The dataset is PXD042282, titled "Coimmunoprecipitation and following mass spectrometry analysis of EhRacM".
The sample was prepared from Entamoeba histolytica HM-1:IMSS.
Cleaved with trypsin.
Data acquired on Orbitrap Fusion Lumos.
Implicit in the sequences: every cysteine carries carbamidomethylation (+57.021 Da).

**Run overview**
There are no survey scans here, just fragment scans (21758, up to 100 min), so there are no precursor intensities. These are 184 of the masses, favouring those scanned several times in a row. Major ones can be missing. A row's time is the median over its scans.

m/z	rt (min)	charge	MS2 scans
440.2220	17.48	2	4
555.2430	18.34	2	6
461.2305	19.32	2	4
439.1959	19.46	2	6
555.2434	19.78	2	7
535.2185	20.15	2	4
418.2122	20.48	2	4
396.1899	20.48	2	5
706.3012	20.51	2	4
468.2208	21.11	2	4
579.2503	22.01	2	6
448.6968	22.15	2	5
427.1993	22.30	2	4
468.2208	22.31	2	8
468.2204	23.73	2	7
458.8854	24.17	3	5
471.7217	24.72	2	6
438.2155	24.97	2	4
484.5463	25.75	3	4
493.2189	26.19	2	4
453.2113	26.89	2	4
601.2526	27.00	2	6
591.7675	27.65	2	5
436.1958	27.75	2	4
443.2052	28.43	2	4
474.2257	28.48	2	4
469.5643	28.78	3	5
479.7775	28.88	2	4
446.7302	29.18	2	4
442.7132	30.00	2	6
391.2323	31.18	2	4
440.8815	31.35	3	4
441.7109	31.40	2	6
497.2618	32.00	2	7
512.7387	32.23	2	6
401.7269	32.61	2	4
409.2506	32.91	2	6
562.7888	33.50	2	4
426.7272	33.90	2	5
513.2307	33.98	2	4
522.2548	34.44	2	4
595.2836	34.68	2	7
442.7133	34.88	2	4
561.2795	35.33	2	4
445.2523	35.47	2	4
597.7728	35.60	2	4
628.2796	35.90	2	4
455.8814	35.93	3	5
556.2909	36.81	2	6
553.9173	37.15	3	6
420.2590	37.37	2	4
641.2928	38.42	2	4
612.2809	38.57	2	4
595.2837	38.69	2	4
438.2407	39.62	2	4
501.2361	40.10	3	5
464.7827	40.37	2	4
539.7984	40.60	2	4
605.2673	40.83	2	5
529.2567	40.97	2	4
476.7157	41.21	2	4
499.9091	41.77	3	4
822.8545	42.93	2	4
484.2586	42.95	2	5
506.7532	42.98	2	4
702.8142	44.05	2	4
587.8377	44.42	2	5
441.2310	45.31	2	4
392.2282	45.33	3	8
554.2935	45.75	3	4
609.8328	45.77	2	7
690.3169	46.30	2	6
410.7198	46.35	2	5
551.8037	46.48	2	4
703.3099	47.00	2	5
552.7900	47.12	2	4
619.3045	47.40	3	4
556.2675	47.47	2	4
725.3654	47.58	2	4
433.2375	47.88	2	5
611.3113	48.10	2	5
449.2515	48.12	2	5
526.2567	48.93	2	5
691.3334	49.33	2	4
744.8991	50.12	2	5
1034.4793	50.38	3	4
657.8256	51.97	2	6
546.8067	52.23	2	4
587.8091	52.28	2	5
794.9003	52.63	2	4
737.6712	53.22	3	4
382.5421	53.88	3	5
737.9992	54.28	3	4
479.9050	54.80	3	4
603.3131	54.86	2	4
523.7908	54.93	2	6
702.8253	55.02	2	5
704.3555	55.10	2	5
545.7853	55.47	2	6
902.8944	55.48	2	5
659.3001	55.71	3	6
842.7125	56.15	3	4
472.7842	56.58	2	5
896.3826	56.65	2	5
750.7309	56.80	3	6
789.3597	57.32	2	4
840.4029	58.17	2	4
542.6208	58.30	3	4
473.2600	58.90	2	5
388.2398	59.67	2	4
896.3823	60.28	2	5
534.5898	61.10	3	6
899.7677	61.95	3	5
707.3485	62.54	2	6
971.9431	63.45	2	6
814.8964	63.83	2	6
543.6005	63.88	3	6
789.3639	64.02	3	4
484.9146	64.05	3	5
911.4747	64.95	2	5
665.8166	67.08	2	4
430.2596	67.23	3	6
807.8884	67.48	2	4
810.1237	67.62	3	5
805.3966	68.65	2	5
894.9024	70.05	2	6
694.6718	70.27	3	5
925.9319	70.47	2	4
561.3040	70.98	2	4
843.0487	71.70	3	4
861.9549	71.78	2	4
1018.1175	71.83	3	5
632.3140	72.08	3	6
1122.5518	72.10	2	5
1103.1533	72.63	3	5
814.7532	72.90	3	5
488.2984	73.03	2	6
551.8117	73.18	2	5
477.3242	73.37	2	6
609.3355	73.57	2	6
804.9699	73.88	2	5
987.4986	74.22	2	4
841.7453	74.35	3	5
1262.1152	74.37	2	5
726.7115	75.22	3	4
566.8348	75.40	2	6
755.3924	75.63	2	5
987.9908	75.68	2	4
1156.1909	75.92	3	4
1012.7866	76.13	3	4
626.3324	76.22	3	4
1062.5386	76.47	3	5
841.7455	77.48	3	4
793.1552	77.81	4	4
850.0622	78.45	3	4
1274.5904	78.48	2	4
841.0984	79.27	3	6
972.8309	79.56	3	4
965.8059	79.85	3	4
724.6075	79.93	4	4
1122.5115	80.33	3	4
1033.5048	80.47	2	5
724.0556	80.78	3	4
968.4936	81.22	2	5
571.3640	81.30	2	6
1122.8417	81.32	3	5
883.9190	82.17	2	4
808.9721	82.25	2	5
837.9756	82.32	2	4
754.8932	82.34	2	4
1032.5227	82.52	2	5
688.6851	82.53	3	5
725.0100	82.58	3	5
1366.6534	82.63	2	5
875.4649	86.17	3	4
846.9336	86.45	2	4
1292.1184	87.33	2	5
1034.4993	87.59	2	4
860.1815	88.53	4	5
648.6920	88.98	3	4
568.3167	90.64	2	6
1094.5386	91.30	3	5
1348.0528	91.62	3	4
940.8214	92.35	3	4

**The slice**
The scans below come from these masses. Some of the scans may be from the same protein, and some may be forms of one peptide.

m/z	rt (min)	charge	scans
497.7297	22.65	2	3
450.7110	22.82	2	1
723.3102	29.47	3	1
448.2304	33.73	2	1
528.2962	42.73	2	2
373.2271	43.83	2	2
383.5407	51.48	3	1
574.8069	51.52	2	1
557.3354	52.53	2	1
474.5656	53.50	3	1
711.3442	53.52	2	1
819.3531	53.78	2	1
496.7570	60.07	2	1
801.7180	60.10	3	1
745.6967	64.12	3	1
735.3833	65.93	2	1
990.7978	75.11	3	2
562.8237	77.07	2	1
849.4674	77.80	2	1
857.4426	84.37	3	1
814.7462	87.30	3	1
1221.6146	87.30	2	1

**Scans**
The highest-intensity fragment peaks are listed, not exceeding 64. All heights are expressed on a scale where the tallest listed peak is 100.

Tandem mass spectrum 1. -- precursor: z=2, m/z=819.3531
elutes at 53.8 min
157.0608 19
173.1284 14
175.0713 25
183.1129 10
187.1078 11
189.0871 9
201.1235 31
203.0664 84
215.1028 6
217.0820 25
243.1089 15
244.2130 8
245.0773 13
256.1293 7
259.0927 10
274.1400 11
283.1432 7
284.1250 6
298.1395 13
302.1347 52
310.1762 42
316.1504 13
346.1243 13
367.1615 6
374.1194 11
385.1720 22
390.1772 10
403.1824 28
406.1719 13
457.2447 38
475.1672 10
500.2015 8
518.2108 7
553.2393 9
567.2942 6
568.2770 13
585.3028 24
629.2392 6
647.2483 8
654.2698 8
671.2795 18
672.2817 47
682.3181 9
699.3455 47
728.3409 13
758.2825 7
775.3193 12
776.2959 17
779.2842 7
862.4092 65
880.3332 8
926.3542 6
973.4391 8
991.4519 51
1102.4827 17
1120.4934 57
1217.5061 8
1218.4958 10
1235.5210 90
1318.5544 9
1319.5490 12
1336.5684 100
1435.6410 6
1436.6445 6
Rank 1: SDVTDEEYNQFYK
Probability correct: 0.99
Labelled peaks: 173.1284 internal VT-CO | 175.0713 a2 | 183.1129 internal VT-H2O | 187.1078 internal DV-CO | 189.0871 internal TD-CO | 201.1235 internal VT | 203.0664 b2 | 215.1028 internal DV | 217.0820 internal TD | 243.1089 internal NQ | 245.0773 internal DE | 259.0927 internal EE | 274.1400 a3 | 284.1250 b3-H2O | 298.1395 internal DVT-H2O | 302.1347 b3 | 310.1762 y2 | 316.1504 internal DVT | 346.1243 internal TDE | 374.1194 internal DEE | 385.1720 b4-H2O | 390.1772 internal NQF | 403.1824 b4 | 406.1719 internal YNQ | 457.2447 y3 | 475.1672 internal TDEE | 500.2015 b5-H2O | 518.2108 b5 | 553.2393 internal YNQF | 567.2942 y4-H2O | 568.2770 y4-NH3 | 585.3028 y4 | 629.2392 b6-H2O | 647.2483 b6 | 682.3181 y5-NH3 | 699.3455 y5 | 758.2825 b7-H2O | 776.2959 b7 | 862.4092 y6 | 973.4391 y7-H2O | 991.4519 y7 | 1102.4827 y8-H2O | 1120.4934 y8 | 1217.5061 y9-H2O | 1218.4958 y9-NH3 | 1235.5210 y9 | 1318.5544 y10-H2O | 1319.5490 y10-NH3 | 1336.5684 y10 | 1435.6410 y11 | 1436.6445 y11 isotope

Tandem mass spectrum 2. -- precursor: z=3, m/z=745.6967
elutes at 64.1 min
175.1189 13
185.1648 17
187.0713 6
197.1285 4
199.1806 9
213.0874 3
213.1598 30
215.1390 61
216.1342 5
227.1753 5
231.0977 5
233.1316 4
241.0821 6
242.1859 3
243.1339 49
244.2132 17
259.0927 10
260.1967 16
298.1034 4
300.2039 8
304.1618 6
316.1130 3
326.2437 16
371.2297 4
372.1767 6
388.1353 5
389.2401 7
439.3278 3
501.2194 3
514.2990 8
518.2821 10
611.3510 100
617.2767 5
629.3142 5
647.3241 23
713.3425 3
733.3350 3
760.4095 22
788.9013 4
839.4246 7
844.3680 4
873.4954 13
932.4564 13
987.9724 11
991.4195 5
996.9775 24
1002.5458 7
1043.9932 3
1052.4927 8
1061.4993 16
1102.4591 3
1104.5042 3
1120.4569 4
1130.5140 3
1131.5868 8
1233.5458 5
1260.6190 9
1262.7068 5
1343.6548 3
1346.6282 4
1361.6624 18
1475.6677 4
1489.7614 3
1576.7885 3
Rank 1: IEEGETSKTEEELIEEELK
Probability correct: 0.99
Labelled peaks: 187.0713 internal EG | 199.1806 internal LI-CO | 213.0874 internal ET-H2O | 215.1390 a2 | 216.1342 internal SK | 227.1753 internal LI | 231.0977 internal ET | 241.0821 internal EE-H2O | 242.1859 y2-H2O | 243.1339 b2 | 259.0927 internal EE | 260.1967 y2 | 298.1034 internal EEG-H2O | 316.1130 internal EEG | 371.2297 y3-H2O | 372.1767 b3 | 388.1353 internal EEE | 389.2401 y3 | 501.2194 internal EEEL | 518.2821 y4 | 617.2767 b11 2+ | 629.3142 y5-H2O | 647.3241 y5 | 760.4095 y6 | 788.9013 y13 2+ | 839.4246 y14 2+ | 873.4954 y7 | 932.4564 y16 2+ | 987.9724 y17-H2O 2+ | 996.9775 y17 2+ | 1052.4927 y18-H2O 2+ | 1061.4993 y18 2+ | 1104.5042 b10 | 1131.5868 y9 | 1233.5458 b11 | 1260.6190 y10 | 1343.6548 y11-H2O | 1361.6624 y11 | 1475.6677 b13 | 1489.7614 y12 | 1576.7885 y13

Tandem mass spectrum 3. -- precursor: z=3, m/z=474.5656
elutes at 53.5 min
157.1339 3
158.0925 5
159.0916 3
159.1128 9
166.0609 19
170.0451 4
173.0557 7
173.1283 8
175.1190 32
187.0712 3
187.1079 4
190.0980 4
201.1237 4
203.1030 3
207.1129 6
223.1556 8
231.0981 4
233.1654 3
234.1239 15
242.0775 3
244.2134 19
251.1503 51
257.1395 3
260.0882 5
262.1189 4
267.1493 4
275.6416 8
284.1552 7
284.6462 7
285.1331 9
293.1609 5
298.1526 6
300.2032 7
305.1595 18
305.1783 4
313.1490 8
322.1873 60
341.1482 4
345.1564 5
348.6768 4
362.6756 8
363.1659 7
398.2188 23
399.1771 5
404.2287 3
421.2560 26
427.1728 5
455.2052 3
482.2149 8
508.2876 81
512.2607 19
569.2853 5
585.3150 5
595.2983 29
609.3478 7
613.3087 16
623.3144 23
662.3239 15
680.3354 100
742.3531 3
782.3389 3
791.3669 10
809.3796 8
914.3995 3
Rank 1: IHFNTEGDSVFR
Probability correct: 0.99
Labelled peaks: 158.0925 y1-NH3 | 159.1128 internal SV-CO | 173.0557 internal GD | 175.1190 y1 | 187.0712 internal EG | 187.1079 internal SV | 203.1030 internal TE-CO | 223.1556 a2 | 231.0981 internal TE | 234.1239 internal FN-CO | 242.0775 internal GDS-H2O | 251.1503 b2 | 257.1395 internal HF-CO | 260.0882 internal GDS | 262.1189 internal FN | 285.1331 internal HF | 298.1526 b5-H2O 2+ | 305.1595 y2-NH3 | 322.1873 y2 | 362.6756 b6-H2O 2+ | 363.1659 b6-NH3 2+ | 398.2188 b3 | 399.1771 internal HFN | 404.2287 y3-NH3 | 421.2560 y3 | 508.2876 y4 | 512.2607 b4 | 585.3150 a5 | 595.2983 b5-H2O | 613.3087 b5 | 623.3144 y5 | 662.3239 y6-H2O | 680.3354 y6 | 742.3531 b6 | 782.3389 b7-NH3 | 791.3669 y7-H2O | 809.3796 y7 | 914.3995 b8

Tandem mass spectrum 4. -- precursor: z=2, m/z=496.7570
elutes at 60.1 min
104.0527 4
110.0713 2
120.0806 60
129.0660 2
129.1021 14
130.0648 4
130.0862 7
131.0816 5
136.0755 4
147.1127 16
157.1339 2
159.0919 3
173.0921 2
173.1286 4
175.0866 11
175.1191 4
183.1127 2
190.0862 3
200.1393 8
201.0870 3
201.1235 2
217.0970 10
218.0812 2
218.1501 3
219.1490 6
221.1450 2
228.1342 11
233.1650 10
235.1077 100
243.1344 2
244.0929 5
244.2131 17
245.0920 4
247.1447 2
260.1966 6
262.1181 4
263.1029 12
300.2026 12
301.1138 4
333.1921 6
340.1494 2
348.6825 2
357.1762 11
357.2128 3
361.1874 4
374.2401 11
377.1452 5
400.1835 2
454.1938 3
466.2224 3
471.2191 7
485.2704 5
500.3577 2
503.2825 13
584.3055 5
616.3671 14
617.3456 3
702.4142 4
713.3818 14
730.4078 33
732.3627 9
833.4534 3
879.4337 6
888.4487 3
Rank 1: DFNLENIK
Probability correct: 0.99
Labelled peaks: 120.0806 Imm-F | 129.1021 y1-H2O | 130.0862 y1-NH3 | 147.1127 y1 | 200.1393 internal NL-CO | 228.1342 internal NL | 235.1077 a2 | 243.1344 internal LE | 244.0929 internal EN | 245.0920 b2-H2O | 260.1966 y2 | 262.1181 internal FN | 263.1029 b2 | 357.1762 internal NLE | 357.2128 y3-NH3 | 374.2401 y3 | 377.1452 b3 | 471.2191 internal NLEN | 485.2704 y4-H2O | 503.2825 y4 | 616.3671 y5 | 713.3818 y6-NH3 | 730.4078 y6

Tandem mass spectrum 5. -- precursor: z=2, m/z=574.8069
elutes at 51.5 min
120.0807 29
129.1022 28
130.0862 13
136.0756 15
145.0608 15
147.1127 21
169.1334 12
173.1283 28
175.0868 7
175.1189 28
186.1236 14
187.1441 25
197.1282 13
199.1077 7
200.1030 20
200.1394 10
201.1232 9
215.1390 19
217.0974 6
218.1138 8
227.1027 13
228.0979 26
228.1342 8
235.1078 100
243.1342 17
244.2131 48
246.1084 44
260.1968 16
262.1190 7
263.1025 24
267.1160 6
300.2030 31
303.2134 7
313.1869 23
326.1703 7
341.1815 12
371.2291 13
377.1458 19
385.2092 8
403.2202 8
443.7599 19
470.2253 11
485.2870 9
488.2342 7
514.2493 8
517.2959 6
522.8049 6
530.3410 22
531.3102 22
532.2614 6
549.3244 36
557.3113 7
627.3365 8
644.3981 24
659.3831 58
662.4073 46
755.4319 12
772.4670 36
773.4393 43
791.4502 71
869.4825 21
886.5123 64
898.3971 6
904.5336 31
Relative to scan 4, the neutral mass is about 156.10 Da heavier. The peaks in common include that scan's b2 and b3. Moved by the same mass: scan 4's y1 to 303.2134 (y2 here), y3 to 530.3410 (y4 here), y4 to 659.3831 (y5 here), y5 to 772.4670 (y6 here), y6 to 886.5123 (y7 here).
Rank 1: DFNLENIKR
Probability correct: 0.99
Labelled peaks: 120.0807 Imm-F | 175.1189 y1 | 235.1078 a2 | 263.1025 b2 | 303.2134 y2 | 377.1458 b3 | 443.7599 y7 2+ | 517.2959 y8 2+ | 530.3410 y4 | 659.3831 y5 | 772.4670 y6 | 869.4825 y7-NH3 | 886.5123 y7

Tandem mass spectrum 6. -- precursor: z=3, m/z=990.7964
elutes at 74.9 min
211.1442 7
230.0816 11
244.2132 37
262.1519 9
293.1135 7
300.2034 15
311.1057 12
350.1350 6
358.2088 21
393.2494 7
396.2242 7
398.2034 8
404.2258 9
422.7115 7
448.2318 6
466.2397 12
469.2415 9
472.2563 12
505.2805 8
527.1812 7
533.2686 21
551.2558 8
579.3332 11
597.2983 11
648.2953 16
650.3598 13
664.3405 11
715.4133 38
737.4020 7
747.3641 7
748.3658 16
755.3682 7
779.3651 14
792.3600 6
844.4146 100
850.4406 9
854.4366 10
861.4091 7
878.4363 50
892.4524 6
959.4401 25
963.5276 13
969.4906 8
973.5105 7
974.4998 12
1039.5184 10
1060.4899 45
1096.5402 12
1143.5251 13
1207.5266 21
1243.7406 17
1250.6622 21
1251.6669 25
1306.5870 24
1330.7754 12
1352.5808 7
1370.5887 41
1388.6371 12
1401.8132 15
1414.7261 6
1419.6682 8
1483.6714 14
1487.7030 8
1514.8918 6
Rank 1: NSPVAQSAVNAGYEVIYM(+15.99)TDPVDEAASR
Probability correct: 0.99
Labelled peaks: 262.1519 y2 | 293.1135 internal YE | 311.1057 internal YM(+15.99) | 350.1350 internal GYE | 396.2242 internal PVAQ | 398.2034 b4 | 404.2258 y4 | 422.7115 y8 2+ | 469.2415 b5 | 527.1812 internal YM(+15.99)TD | 533.2686 y5 | 597.2983 b6 | 648.2953 y6 | 747.3641 y7 | 755.3682 b8 | 844.4146 y8 | 854.4366 b9 | 959.4401 y9 | 1039.5184 b11 | 1060.4899 y10 | 1096.5402 b12 | 1143.5251 y11-CH4SO | 1207.5266 y11 | 1306.5870 y12-CH4SO | 1352.5808 y12-H2O | 1370.5887 y12 | 1388.6371 b14 | 1419.6682 y27-H2O 2+ | 1483.6714 y13 | 1487.7030 b15

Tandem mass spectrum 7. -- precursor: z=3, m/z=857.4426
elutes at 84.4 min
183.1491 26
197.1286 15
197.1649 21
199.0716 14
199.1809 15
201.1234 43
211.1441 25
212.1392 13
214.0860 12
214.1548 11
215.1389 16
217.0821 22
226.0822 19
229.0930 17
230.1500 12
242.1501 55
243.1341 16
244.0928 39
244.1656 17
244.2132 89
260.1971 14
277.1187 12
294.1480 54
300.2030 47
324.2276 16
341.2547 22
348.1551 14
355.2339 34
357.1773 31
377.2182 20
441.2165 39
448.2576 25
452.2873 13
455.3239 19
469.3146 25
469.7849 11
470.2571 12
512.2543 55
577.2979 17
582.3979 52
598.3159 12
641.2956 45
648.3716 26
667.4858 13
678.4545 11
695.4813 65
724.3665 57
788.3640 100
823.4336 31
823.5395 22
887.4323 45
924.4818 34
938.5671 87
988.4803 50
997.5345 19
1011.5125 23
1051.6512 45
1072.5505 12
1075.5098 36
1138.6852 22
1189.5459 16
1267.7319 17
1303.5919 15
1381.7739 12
Rank 1: KVLQLIQDLSENNSTVFEAFM(+15.99)K
Probability correct: 0.99
Labelled peaks: 199.0716 internal SE-H2O | 201.1234 internal LS | 211.1441 b2-NH3 | 214.1548 internal LQ-CO | 217.0821 internal SE | 229.0930 internal NN | 230.1500 y2-CH4SO | 242.1501 internal LQ | 244.0928 internal QD | 277.1187 y2-NH3 | 294.1480 y2 | 324.2276 b3-NH3 | 341.2547 b3 | 348.1551 internal FEA | 355.2339 internal LQL | 357.1773 internal IQD | 377.2182 y3-CH4SO | 441.2165 y3 | 448.2576 y4-CH4SO | 452.2873 b4-NH3 | 469.3146 b4 | 469.7849 b8 2+ | 470.2571 internal LIQD | 512.2543 y4 | 577.2979 y5-CH4SO | 582.3979 b5 | 641.2956 y5 | 667.4858 a6 | 678.4545 b6-NH3 | 695.4813 b6 | 724.3665 y6-CH4SO | 788.3640 y6 | 823.4336 y7-CH4SO | 823.5395 b7 | 887.4323 y7 | 924.4818 y8-CH4SO | 938.5671 b8 | 988.4803 y8 | 1011.5125 y9-CH4SO | 1051.6512 b9 | 1075.5098 y9 | 1138.6852 b10 | 1189.5459 y10 | 1267.7319 b11 | 1303.5919 y11 | 1381.7739 b12

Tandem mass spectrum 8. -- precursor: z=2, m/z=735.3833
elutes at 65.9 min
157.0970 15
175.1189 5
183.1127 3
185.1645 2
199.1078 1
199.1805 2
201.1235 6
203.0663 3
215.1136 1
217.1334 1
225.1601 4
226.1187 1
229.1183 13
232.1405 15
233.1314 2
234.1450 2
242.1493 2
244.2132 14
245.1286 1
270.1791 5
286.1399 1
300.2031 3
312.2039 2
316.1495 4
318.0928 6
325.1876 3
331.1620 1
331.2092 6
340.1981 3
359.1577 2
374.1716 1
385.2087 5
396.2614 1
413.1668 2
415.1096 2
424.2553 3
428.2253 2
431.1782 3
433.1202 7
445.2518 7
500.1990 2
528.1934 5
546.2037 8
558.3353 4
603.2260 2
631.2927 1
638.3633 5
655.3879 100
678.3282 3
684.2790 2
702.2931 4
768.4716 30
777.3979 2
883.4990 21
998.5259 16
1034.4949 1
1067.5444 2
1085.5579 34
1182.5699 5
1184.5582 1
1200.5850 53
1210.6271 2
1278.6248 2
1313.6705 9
Rank 1: GVIDSDDLPLNVGR
Probability correct: 0.99
Labelled peaks: 157.0970 b2 | 175.1189 y1 | 201.1235 internal ID-CO | 203.0663 internal DS | 215.1136 y2-NH3 | 229.1183 internal ID | 232.1405 y2 | 270.1791 b3 | 316.1495 internal IDS | 318.0928 internal DSD | 325.1876 internal PLN | 331.2092 y3 | 385.2087 b4 | 424.2553 internal PLNV | 428.2253 y4-NH3 | 431.1782 internal IDSD | 433.1202 internal DSDD | 445.2518 y4 | 558.3353 y5 | 638.3633 y6-NH3 | 655.3879 y6 | 684.2790 b7-H2O | 702.2931 b7 | 768.4716 y7 | 883.4990 y8 | 998.5259 y9 | 1067.5444 y10-H2O | 1085.5579 y10 | 1182.5699 y11-H2O | 1200.5850 y11 | 1278.6248 b13-NH3 | 1313.6705 y12

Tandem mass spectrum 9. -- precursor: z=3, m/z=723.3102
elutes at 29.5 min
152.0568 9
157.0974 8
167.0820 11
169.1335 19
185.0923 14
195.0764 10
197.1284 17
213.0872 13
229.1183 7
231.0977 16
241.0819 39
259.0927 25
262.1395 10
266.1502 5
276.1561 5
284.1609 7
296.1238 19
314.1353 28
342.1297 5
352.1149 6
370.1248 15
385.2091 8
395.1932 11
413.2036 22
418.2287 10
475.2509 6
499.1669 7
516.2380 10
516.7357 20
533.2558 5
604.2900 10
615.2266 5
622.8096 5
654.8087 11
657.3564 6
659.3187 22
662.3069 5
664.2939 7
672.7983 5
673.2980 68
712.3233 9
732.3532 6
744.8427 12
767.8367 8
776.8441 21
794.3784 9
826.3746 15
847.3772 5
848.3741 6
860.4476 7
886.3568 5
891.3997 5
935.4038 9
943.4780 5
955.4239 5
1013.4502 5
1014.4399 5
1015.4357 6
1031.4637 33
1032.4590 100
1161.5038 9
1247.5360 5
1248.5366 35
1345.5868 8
Rank 1: EEEEVEDTEAM(+15.99)KQEAQEK
Probability correct: 0.99
Labelled peaks: 231.0977 a2 | 241.0819 b2-H2O | 259.0927 b2 | 276.1561 y2 | 370.1248 b3-H2O | 475.2509 y4 | 499.1669 b4-H2O | 604.2900 y5 | 622.8096 y11-CH4SO 2+ | 654.8087 y11 2+ | 712.3233 y12 2+ | 732.3532 y6 | 744.8427 y13-CH4SO 2+ | 767.8367 y13-H2O 2+ | 776.8441 y13 2+ | 794.3784 y14-CH4SO 2+ | 826.3746 y14 2+ | 860.4476 y7 | 955.4239 y16 2+
Probably mixed in: VPSEPSGEENGVDK [z=2] - 197.1284 b2 | 262.1395 y2 | 284.1609 b3 | 413.2036 b4 | 418.2287 y4 | 847.3772 y8 | 1031.4637 y10 | 1247.5360 y12

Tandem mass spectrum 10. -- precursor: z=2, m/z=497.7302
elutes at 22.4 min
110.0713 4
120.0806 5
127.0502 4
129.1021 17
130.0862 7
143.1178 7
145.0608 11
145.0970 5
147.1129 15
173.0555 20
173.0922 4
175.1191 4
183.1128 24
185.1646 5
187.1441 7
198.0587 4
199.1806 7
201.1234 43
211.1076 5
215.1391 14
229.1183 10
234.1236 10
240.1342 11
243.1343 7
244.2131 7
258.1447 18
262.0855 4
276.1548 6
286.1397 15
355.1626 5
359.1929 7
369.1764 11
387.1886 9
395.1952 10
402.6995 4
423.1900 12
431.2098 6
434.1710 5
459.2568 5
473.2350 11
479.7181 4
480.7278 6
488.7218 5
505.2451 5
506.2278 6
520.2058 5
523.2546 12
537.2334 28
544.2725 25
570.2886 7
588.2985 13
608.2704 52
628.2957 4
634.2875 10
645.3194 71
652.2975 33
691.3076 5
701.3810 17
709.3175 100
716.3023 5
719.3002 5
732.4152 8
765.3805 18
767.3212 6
Rank 1: DGLTANM(+15.99)EK
Probability correct: 0.99
Labelled peaks: 129.1021 y1-H2O | 130.0862 y1-NH3 | 145.0608 a2 | 145.0970 internal TA-CO | 147.1129 y1 | 173.0555 b2 | 173.0922 internal TA | 187.1441 internal LT-CO | 215.1391 internal LT | 258.1447 a3 | 262.0855 internal NM(+15.99) | 276.1548 y2 | 286.1397 b3 | 355.1626 y6 2+ | 359.1929 a4 | 369.1764 b4-H2O | 387.1886 b4 | 402.6995 y7-H2O 2+ | 423.1900 y3 | 431.2098 y8-H2O 2+ | 434.1710 internal TANM(+15.99) | 473.2350 y4-CH4SO | 488.7218 prec-H2O 2+ | 520.2058 y4-NH3 | 537.2334 y4 | 544.2725 y5-CH4SO | 608.2704 y5 | 645.3194 y6-CH4SO | 691.3076 y6-H2O | 709.3175 y6 | 719.3002 b7
Probably mixed in: EVIEQM(+15.99)TK [z=2] - 229.1183 b2 | 395.1952 y3 | 523.2546 y4 | 652.2975 y5 | 765.3805 y6

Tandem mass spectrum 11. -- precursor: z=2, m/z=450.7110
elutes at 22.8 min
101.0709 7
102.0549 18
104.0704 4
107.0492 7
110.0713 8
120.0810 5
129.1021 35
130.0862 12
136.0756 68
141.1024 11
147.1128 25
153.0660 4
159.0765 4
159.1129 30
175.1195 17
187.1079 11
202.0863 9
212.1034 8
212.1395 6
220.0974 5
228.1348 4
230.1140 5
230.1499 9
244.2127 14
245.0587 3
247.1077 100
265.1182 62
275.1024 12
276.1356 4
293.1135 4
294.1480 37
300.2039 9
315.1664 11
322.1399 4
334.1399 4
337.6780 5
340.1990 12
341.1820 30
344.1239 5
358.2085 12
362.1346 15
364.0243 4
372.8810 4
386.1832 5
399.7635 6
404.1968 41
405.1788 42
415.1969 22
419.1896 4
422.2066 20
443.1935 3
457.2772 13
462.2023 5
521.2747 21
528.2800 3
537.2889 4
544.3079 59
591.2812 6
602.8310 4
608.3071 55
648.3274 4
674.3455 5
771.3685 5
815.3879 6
Rank 1: EYSVQM(+15.99)K
Probability correct: 0.99
Labelled peaks: 101.0709 Imm-Q | 102.0549 a1 | 129.1021 y1-H2O | 130.0862 y1-NH3 | 136.0756 Imm-Y | 147.1128 y1 | 159.1129 internal SV-CO | 187.1079 internal SV | 228.1348 internal VQ | 230.1499 y2-CH4SO | 265.1182 a2 | 275.1024 b2-H2O | 276.1356 y2-H2O | 293.1135 b2 | 294.1480 y2 | 315.1664 internal SVQ | 358.2085 y3-CH4SO | 362.1346 b3-H2O | 404.1968 y3-H2O | 405.1788 y3-NH3 | 422.2066 y3 | 457.2772 y4-CH4SO | 462.2023 internal SVQM(+15.99) | 521.2747 y4 | 544.3079 y5-CH4SO | 591.2812 y5-NH3 | 608.3071 y5 | 771.3685 y6

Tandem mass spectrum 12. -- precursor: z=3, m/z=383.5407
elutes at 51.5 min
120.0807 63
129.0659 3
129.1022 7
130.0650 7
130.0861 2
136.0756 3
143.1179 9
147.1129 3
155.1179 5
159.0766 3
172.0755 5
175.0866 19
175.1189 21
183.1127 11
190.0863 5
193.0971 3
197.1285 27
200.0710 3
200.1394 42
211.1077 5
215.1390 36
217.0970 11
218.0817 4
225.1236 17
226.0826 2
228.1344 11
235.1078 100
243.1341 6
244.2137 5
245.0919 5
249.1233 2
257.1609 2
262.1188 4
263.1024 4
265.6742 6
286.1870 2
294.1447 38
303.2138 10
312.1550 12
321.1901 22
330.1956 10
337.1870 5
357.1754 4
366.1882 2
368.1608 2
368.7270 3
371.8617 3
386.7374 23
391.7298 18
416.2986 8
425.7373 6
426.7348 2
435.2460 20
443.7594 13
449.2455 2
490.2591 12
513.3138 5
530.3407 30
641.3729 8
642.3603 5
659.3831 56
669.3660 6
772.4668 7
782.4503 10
Same neutral mass as scan 5, in a different charge state and at about the same time. The peaks in common include scan 5's b2, y1, y2, y4, y5, y6 and y7 2+.
Rank 1: DFNLENIKR
Probability correct: 0.99
Labelled peaks: 120.0807 Imm-F | 175.1189 y1 | 200.1394 y3-NH3 2+ | 215.1390 internal LE-CO | 225.1236 internal LE-H2O | 228.1344 internal NL | 235.1078 a2 | 243.1341 internal LE | 245.0919 b2-H2O | 257.1609 y4-NH3 2+ | 262.1188 internal FN | 263.1024 b2 | 265.6742 y4 2+ | 286.1870 y2-NH3 | 303.2138 y2 | 321.1901 y5-H2O 2+ | 330.1956 y5 2+ | 357.1754 internal NLE | 386.7374 y6 2+ | 416.2986 y3 | 435.2460 y7-NH3 2+ | 443.7594 y7 2+ | 513.3138 y4-NH3 | 530.3407 y4 | 641.3729 y5-H2O | 642.3603 y5-NH3 | 659.3831 y5 | 772.4668 y6

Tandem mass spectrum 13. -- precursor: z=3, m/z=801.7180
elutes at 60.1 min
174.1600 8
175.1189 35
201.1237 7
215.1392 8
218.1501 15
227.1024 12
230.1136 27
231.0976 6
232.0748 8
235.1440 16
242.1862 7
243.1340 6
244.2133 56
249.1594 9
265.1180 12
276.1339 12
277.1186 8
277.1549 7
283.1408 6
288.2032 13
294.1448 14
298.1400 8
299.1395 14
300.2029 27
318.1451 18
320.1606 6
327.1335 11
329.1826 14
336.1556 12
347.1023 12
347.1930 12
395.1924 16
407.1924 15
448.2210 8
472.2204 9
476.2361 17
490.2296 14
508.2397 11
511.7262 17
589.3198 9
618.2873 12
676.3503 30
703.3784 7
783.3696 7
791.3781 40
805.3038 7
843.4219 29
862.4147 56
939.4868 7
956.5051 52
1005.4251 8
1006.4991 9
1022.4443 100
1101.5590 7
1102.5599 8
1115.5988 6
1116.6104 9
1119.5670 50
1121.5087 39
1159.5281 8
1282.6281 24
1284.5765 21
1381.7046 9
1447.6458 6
Rank 1: LKENQTEIYYVCADSLEEAK
Probability correct: 0.99
Labelled peaks: 201.1237 y2-NH3 | 215.1392 internal EI-CO | 218.1501 y2 | 230.1136 internal QT | 231.0976 internal TE | 232.0748 internal CA | 242.1862 b2 | 243.1340 internal EI | 249.1594 internal IY-CO | 277.1549 internal IY | 299.1395 internal YY-CO | 327.1335 internal YY | 329.1826 y3-H2O | 347.1023 internal CAD | 347.1930 y3 | 476.2361 y4 | 511.7262 y9 2+ | 589.3198 y5 | 676.3503 y6 | 791.3781 y7 | 843.4219 b7 | 862.4147 y8 | 939.4868 b8-NH3 | 956.5051 b8 | 1005.4251 y9-NH3 | 1022.4443 y9 | 1101.5590 b9-H2O | 1102.5599 b9-H2O isotope | 1119.5670 b9 | 1121.5087 y10 | 1282.6281 b10 | 1284.5765 y11 | 1381.7046 b11 | 1447.6458 y12

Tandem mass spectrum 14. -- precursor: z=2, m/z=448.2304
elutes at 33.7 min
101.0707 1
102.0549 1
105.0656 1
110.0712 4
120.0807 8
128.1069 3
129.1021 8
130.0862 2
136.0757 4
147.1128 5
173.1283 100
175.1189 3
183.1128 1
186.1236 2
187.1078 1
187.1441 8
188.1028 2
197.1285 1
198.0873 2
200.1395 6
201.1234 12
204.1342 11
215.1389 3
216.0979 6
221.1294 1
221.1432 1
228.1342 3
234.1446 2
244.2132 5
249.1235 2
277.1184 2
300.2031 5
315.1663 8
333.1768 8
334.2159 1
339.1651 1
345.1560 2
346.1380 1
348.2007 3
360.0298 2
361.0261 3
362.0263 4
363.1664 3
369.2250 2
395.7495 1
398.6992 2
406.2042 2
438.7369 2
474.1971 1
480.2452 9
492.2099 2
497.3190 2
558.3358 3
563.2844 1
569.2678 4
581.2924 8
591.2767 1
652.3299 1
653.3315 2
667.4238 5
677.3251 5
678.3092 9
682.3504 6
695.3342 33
Rank 1: SINTFEGK
Probability correct: 0.99
Labelled peaks: 102.0549 Imm-E | 120.0807 Imm-F | 129.1021 y1-H2O | 130.0862 y1-NH3 | 147.1128 y1 | 173.1283 a2 | 183.1128 b2-H2O | 186.1236 y2-H2O | 187.1078 y2-NH3 | 188.1028 internal NT-CO | 198.0873 internal NT-H2O | 200.1395 internal IN-CO | 201.1234 b2 | 204.1342 y2 | 216.0979 internal NT | 221.1294 internal TF-CO | 228.1342 internal IN | 249.1235 internal TF | 277.1184 internal FE | 315.1663 b3 | 333.1768 y3 | 339.1651 y6-H2O 2+ | 345.1560 internal NTF-H2O | 363.1664 internal NTF | 480.2452 y4 | 492.2099 internal NTFE | 563.2844 b5 | 581.2924 y5 | 677.3251 y6-H2O | 678.3092 y6-NH3 | 695.3342 y6

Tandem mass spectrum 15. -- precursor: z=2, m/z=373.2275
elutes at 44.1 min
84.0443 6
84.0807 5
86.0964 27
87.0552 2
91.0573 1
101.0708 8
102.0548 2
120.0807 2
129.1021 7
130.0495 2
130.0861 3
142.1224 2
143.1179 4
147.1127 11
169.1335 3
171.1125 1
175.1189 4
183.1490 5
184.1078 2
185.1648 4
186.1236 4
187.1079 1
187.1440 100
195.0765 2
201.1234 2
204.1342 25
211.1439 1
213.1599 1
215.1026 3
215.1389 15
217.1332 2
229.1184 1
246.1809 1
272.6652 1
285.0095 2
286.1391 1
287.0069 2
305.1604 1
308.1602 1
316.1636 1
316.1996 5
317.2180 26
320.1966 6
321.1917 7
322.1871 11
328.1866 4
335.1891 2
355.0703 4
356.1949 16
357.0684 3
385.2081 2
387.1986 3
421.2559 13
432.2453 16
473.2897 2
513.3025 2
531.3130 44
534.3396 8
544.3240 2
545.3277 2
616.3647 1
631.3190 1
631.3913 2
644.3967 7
Rank 1: TLVDLGK
Probability correct: 0.99
Labelled peaks: 84.0807 Imm-K-NH3 | 86.0964 Imm-L/I | 129.1021 y1-H2O | 130.0861 y1-NH3 | 143.1179 internal LG-CO | 147.1127 y1 | 171.1125 internal LG | 185.1648 internal LV-CO | 186.1236 y2-H2O | 187.1079 y2-NH3 | 187.1440 a2 | 201.1234 internal DL-CO | 204.1342 y2 | 213.1599 internal LV | 215.1026 internal VD | 215.1389 b2 | 229.1184 internal DL | 286.1391 internal DLG | 317.2180 y3 | 328.1866 internal LVD | 385.2081 internal VDLG | 432.2453 y4 | 513.3025 y5-H2O | 531.3130 y5 | 644.3967 y6

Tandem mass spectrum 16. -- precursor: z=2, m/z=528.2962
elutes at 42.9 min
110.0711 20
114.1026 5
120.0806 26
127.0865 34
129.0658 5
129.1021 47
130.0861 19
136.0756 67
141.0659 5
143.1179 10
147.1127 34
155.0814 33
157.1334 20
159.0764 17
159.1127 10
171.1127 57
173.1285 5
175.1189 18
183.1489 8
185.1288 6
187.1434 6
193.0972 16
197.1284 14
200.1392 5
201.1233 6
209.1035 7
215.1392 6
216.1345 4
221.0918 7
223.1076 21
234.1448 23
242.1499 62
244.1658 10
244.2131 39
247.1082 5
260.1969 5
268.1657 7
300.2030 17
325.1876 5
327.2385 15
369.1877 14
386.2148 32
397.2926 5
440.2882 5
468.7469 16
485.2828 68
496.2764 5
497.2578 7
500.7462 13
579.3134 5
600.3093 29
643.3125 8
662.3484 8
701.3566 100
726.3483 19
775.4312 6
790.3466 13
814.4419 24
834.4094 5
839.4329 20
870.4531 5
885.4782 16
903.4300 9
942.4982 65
Rank 1: IGAITDVPNR
Probability correct: 0.99
Labelled peaks: 129.0658 internal GA | 143.1179 a2 | 157.1334 internal AI-CO | 171.1127 b2 | 175.1189 y1 | 185.1288 internal AI | 187.1434 internal IT-CO | 197.1284 internal VP | 215.1392 internal IT | 242.1499 b3 | 369.1877 y3-NH3 | 386.2148 y3 | 485.2828 y4 | 600.3093 y5 | 701.3566 y6 | 814.4419 y7 | 885.4782 y8 | 942.4982 y9
Probably mixed in: GPLM(+15.99)M(+15.99)YVSK [z=2] - 147.1127 y1 | 155.0814 b2 | 234.1448 y2 | 268.1657 b3 | 496.2764 y4 | 643.3125 y5 | 790.3466 y6 | 903.4300 y7

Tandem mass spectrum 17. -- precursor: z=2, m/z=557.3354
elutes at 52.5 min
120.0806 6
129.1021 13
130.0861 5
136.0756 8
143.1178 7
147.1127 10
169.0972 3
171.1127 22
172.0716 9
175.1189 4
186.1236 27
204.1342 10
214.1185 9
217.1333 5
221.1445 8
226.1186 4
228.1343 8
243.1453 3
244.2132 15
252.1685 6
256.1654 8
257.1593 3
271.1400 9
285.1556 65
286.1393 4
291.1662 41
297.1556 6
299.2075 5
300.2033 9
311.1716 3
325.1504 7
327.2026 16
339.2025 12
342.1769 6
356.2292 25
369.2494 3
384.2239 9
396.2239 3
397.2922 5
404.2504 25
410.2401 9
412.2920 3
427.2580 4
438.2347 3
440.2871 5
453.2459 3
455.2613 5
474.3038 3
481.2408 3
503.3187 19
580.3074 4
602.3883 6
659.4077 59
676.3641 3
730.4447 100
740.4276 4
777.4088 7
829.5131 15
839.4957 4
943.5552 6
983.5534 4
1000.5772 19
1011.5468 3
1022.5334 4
Rank 1: LGNVAGVVISGK
Probability correct: 0.99
Labelled peaks: 129.1021 y1-H2O | 130.0861 y1-NH3 | 143.1178 a2 | 147.1127 y1 | 171.1127 b2 | 172.0716 internal GN | 186.1236 y2-H2O | 204.1342 y2 | 214.1185 internal NV | 228.1343 internal VAG | 256.1654 internal GVV | 257.1593 a3 | 271.1400 internal GNV | 285.1556 b3 | 291.1662 y3 | 327.2026 internal VAGV | 342.1769 internal GNVA | 356.2292 a4 | 369.2494 internal GVVI | 384.2239 b4 | 404.2504 y4 | 438.2347 b5-NH3 | 455.2613 b5 | 503.3187 y5 | 602.3883 y6 | 659.4077 y7 | 730.4447 y8 | 829.5131 y9 | 943.5552 y10 | 983.5534 y11-NH3 | 1000.5772 y11

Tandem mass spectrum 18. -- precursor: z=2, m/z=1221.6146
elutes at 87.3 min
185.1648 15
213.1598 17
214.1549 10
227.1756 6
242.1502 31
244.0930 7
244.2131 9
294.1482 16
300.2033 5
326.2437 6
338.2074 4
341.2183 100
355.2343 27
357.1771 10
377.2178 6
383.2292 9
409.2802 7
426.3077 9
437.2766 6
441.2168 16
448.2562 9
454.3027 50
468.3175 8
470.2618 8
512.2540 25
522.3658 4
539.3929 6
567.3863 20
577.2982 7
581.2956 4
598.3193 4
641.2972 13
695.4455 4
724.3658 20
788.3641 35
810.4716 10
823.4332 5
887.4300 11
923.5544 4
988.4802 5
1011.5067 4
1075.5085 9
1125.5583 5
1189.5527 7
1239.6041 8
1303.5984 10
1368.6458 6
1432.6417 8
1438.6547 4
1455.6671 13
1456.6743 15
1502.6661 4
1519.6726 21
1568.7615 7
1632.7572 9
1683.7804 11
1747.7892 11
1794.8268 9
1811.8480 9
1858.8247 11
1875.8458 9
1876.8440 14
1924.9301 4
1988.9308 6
Compared with scan 7, the neutral mass is about 128.09 Da lighter. The peaks in common include scan 7's y4, y5, y6, y7, y8, y9, y10 and y11. Moved by the same mass: scan 7's b3 to 213.1598 (b2 here), b4 to 341.2183 (b3 here), b5 to 454.3027 (b4 here), b6 to 567.3863 (b5 here), b7 to 695.4455 (b6 here).
Rank 1: VLQLIQDLSENNSTVFEAFM(+15.99)K
Probability correct: 0.99
Labelled peaks: 185.1648 a2 | 213.1598 b2 | 214.1549 internal LQ-CO | 227.1756 internal LI | 242.1502 internal LQ | 244.0930 internal QD | 294.1482 y2 | 341.2183 b3 | 355.2343 internal LQL | 357.1771 internal IQD | 377.2178 y3-CH4SO | 426.3077 a4 | 437.2766 b4-NH3 | 441.2168 y3 | 448.2562 y4-CH4SO | 454.3027 b4 | 468.3175 internal LQLI | 470.2618 internal LIQD | 512.2540 y4 | 539.3929 a5 | 567.3863 b5 | 577.2982 y5-CH4SO | 641.2972 y5 | 695.4455 b6 | 724.3658 y6-CH4SO | 788.3641 y6 | 810.4716 b7 | 823.4332 y7-CH4SO | 887.4300 y7 | 923.5544 b8 | 988.4802 y8 | 1075.5085 y9 | 1125.5583 y10-CH4SO | 1189.5527 y10 | 1239.6041 y11-CH4SO | 1303.5984 y11 | 1368.6458 y12-CH4SO | 1432.6417 y12 | 1455.6671 y13-CH4SO | 1456.6743 y13-CH4SO isotope | 1519.6726 y13 | 1568.7615 y14-CH4SO | 1632.7572 y14 | 1683.7804 y15-CH4SO | 1747.7892 y15 | 1811.8480 y16-CH4SO | 1858.8247 y16-NH3 | 1875.8458 y16 | 1876.8440 y16 isotope | 1924.9301 y17-CH4SO | 1988.9308 y17

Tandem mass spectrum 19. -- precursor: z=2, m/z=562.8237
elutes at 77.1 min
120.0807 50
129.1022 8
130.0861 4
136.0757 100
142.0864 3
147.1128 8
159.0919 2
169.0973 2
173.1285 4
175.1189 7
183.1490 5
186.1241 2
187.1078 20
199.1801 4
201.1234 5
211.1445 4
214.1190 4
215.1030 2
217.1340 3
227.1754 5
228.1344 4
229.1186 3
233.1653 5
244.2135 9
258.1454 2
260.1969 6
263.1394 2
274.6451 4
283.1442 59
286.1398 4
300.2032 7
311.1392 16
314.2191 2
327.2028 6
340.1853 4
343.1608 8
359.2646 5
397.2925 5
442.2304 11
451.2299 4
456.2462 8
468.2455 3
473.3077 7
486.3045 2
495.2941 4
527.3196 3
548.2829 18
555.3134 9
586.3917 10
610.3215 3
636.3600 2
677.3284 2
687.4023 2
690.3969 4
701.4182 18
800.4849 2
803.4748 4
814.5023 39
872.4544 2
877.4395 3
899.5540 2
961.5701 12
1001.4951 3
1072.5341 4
Rank 1: YFLDINVLK
Probability correct: 0.99
Labelled peaks: 120.0807 Imm-F | 129.1022 y1-H2O | 130.0861 y1-NH3 | 136.0757 Imm-Y | 147.1128 y1 | 186.1241 internal NV-CO | 201.1234 internal LD-CO | 214.1190 internal NV | 228.1344 internal IN | 229.1186 internal LD | 260.1969 y2 | 283.1442 a2 | 311.1392 b2 | 327.2028 internal INV | 343.1608 internal DIN | 359.2646 y3 | 442.2304 internal DINV | 456.2462 internal LDIN | 473.3077 y4 | 586.3917 y5 | 701.4182 y6 | 814.5023 y7 | 961.5701 y8

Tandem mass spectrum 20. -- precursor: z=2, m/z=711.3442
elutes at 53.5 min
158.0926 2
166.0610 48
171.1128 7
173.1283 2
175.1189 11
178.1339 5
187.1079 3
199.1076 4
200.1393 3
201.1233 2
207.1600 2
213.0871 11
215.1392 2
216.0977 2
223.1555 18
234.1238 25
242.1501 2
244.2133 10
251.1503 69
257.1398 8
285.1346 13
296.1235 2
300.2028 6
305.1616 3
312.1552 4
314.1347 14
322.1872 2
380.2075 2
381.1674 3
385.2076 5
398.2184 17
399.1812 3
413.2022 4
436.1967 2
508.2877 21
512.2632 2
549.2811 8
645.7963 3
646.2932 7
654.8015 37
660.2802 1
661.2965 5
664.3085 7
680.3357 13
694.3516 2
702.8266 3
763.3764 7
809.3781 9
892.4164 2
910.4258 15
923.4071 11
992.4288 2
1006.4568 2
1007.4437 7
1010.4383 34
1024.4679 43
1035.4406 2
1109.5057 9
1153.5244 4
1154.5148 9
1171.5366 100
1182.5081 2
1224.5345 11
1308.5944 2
The same neutral mass as scan 3, in a different charge state and at about the same time. The peaks in common include scan 3's b2, b3, b4, y1, y2, y4, y6 and y7.
Rank 1: IHFNTEGDSVFR
Probability correct: 0.99
Labelled peaks: 158.0926 y1-NH3 | 175.1189 y1 | 187.1079 internal SV | 216.0977 internal NT | 223.1555 a2 | 251.1503 b2 | 257.1398 internal HF-CO | 285.1346 internal HF | 305.1616 y2-NH3 | 322.1872 y2 | 380.2075 b3-H2O | 398.2184 b3 | 508.2877 y4 | 512.2632 b4 | 645.7963 y11-H2O 2+ | 646.2932 y11-NH3 2+ | 654.8015 y11 2+ | 680.3357 y6 | 702.8266 prec-NH3 2+ | 809.3781 y7 | 892.4164 y8-H2O | 910.4258 y8 | 1006.4568 y9-H2O | 1007.4437 y9-NH3 | 1024.4679 y9 | 1153.5244 y10-H2O | 1154.5148 y10-NH3 | 1171.5366 y10 | 1308.5944 y11

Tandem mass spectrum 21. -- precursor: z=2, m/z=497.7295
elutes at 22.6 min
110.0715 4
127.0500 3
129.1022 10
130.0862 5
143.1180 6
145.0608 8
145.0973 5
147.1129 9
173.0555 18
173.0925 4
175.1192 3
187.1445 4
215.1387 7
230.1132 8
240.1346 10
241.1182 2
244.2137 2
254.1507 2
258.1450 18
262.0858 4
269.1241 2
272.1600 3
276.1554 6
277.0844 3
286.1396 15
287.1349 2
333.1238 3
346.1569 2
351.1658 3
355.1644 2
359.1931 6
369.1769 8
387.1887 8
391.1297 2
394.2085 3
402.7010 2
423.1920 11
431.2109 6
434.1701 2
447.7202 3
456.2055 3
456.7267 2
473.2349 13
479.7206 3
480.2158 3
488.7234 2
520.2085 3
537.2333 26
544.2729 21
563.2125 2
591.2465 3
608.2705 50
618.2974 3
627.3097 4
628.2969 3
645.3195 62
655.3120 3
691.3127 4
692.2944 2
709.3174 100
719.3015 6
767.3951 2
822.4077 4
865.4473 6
Same precursor as scan 10 and at about the same time. Shared peaks include that scan's b7, y1, y2, y3, y4, y5, y6 and y6 2+.
Rank 1: DGLTANM(+15.99)EK
Probability correct: 0.99
Labelled peaks: 129.1022 y1-H2O | 130.0862 y1-NH3 | 145.0608 a2 | 145.0973 internal TA-CO | 147.1129 y1 | 173.0555 b2 | 173.0925 internal TA | 187.1445 internal LT-CO | 215.1387 internal LT | 254.1507 internal GLT-H2O | 258.1450 a3 | 262.0858 internal NM(+15.99) | 269.1241 y4 2+ | 272.1600 internal GLT | 276.1554 y2 | 277.0844 internal M(+15.99)E | 286.1396 b3 | 287.1349 internal TAN | 333.1238 internal ANM(+15.99) | 346.1569 y6-H2O 2+ | 355.1644 y6 2+ | 359.1931 a4 | 369.1769 b4-H2O | 387.1887 b4 | 391.1297 internal NM(+15.99)E | 402.7010 y7-H2O 2+ | 423.1920 y3 | 431.2109 y8-H2O 2+ | 434.1701 internal TANM(+15.99) | 473.2349 y4-CH4SO | 488.7234 prec-H2O 2+ | 520.2085 y4-NH3 | 537.2333 y4 | 544.2729 y5-CH4SO | 591.2465 y5-NH3 | 608.2705 y5 | 645.3195 y6-CH4SO | 691.3127 y6-H2O | 692.2944 y6-NH3 | 709.3174 y6 | 719.3015 b7 | 822.4077 y7

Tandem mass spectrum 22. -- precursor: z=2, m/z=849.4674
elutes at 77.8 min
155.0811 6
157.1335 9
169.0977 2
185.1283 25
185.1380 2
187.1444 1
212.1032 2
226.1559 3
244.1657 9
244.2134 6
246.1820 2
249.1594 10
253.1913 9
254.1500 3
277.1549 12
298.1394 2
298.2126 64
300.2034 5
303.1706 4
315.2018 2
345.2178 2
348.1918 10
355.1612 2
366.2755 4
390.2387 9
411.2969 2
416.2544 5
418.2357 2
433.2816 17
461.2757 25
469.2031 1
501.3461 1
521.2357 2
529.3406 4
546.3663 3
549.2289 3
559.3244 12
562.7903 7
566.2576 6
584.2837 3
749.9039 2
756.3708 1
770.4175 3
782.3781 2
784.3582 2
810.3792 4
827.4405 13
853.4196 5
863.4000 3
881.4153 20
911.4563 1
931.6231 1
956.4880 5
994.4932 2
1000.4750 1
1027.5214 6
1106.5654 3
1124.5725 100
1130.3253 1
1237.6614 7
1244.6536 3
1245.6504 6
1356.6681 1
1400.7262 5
Rank 1: ALLYIPAEGPNPFAPK
Probability correct: 0.99
Labelled peaks: 155.0811 internal GP | 157.1335 a2 | 169.0977 internal PA | 185.1283 b2 | 212.1032 internal PN | 226.1559 y2-H2O | 244.1657 y2 | 249.1594 internal LY-CO | 277.1549 internal LY | 298.1394 internal PAE | 298.2126 b3 | 315.2018 y3 | 355.1612 internal PAEG | 390.2387 internal LLY | 433.2816 a4 | 461.2757 b4 | 559.3244 y5 | 562.7903 y11 2+ | 566.2576 internal PAEGPN | 770.4175 y7 | 827.4405 y8 | 956.4880 y9 | 1027.5214 y10 | 1106.5654 y11-H2O | 1124.5725 y11 | 1237.6614 y12 | 1400.7262 y13

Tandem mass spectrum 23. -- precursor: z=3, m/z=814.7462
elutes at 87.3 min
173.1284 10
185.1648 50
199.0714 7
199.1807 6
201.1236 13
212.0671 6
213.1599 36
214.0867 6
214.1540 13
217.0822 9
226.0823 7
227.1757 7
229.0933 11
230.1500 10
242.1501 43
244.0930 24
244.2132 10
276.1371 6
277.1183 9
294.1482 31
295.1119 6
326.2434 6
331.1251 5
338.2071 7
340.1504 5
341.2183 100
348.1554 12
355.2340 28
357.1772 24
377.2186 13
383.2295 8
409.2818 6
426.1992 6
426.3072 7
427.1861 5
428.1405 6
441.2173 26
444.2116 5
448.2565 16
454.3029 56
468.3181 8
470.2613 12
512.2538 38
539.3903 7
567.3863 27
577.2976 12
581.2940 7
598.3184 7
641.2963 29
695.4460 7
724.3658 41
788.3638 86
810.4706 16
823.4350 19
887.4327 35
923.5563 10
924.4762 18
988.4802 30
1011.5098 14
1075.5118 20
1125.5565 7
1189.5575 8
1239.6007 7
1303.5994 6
The same neutral mass as scan 18, in a different charge state and at about the same time. Shared peaks include scan 18's y4, y5, y6, y7, y8, y9, y10 and y11.
Rank 1: VLQLIQDLSENNSTVFEAFM(+15.99)K
Probability correct: 0.99
Labelled peaks: 173.1284 internal LS-CO | 185.1648 a2 | 199.0714 internal SE-H2O | 199.1807 internal LI-CO | 201.1236 internal LS | 213.1599 b2 | 214.1540 internal LQ-CO | 217.0822 internal SE | 227.1757 internal LI | 229.0933 internal NN | 230.1500 y2-CH4SO | 242.1501 internal LQ | 244.0930 internal QD | 276.1371 y2-H2O | 277.1183 y2-NH3 | 294.1482 y2 | 295.1119 internal FM(+15.99) | 331.1251 internal SEN | 341.2183 b3 | 348.1554 internal FEA | 355.2340 internal LQL | 357.1772 internal IQD | 377.2186 y3-CH4SO | 426.3072 a4 | 441.2173 y3 | 444.2116 internal QDLS | 448.2565 y4-CH4SO | 454.3029 b4 | 468.3181 internal LQLI | 470.2613 internal LIQD | 512.2538 y4 | 539.3903 a5 | 567.3863 b5 | 577.2976 y5-CH4SO | 641.2963 y5 | 695.4460 b6 | 724.3658 y6-CH4SO | 788.3638 y6 | 810.4706 b7 | 823.4350 y7-CH4SO | 887.4327 y7 | 923.5563 b8 | 924.4762 y8-CH4SO | 988.4802 y8 | 1011.5098 y9-CH4SO | 1075.5118 y9 | 1125.5565 y10-CH4SO | 1189.5575 y10 | 1239.6007 y11-CH4SO | 1303.5994 y11

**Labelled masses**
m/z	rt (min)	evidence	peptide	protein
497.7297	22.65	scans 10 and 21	DGLTANM(+15.99)EK	90 kDa heat shock protein, putative (C4M3S9)
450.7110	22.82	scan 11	EYSVQM(+15.99)K	90 kDa heat shock protein, putative (C4M3S9)
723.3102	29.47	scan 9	EEEEVEDTEAM(+15.99)KQEAQEK	90 kDa heat shock protein, putative (C4M3S9)
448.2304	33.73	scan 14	SINTFEGK	90 kDa heat shock protein, putative (C4M3S9)
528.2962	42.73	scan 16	IGAITDVPNR	90 kDa heat shock protein, putative (C4M3S9)
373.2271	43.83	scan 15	TLVDLGK	90 kDa heat shock protein, putative (C4M3S9)
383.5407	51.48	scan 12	DFNLENIKR	90 kDa heat shock protein, putative (C4M3S9)
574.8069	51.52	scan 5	DFNLENIKR	90 kDa heat shock protein, putative (C4M3S9)
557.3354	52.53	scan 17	LGNVAGVVISGK	90 kDa heat shock protein, putative (C4M3S9)
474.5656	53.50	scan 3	IHFNTEGDSVFR	90 kDa heat shock protein, putative (C4M3S9)
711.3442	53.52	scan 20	IHFNTEGDSVFR	90 kDa heat shock protein, putative (C4M3S9)
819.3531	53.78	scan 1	SDVTDEEYNQFYK	90 kDa heat shock protein, putative (C4M3S9)
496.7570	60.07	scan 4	DFNLENIK	90 kDa heat shock protein, putative (C4M3S9)
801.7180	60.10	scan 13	LKENQTEIYYVCADSLEEAK	90 kDa heat shock protein, putative (C4M3S9)
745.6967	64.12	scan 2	IEEGETSKTEEELIEEELK	90 kDa heat shock protein, putative (C4M3S9)
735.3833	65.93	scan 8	GVIDSDDLPLNVGR	90 kDa heat shock protein, putative (C4M3S9)
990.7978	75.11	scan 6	NSPVAQSAVNAGYEVIYM(+15.99)TDPVDEAASR	90 kDa heat shock protein, putative (C4M3S9)
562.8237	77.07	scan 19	YFLDINVLK	90 kDa heat shock protein, putative (C4M3S9)
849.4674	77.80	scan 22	ALLYIPAEGPNPFAPK	90 kDa heat shock protein, putative (C4M3S9)
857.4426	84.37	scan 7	KVLQLIQDLSENNSTVFEAFM(+15.99)K	90 kDa heat shock protein, putative (C4M3S9)
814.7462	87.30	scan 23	VLQLIQDLSENNSTVFEAFM(+15.99)K	90 kDa heat shock protein, putative (C4M3S9)
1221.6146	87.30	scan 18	VLQLIQDLSENNSTVFEAFM(+15.99)K	90 kDa heat shock protein, putative (C4M3S9)

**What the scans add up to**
- Scans 1, 2, 3, 4, 5, 6, 7, 8, 9, 10, 11, 12, 13, 14, 15, 16, 17, 18, 19, 20, 21, 22 and 23: 19 peptides of 90 kDa heat shock protein, putative (EHI_163480, C4M3S9). These scans cover residues 198-206, 228-245, 250-268, 297-309, 322-349, 384-397, 416-454, 482-544, 579-599 and 611-619 of its 711 residues.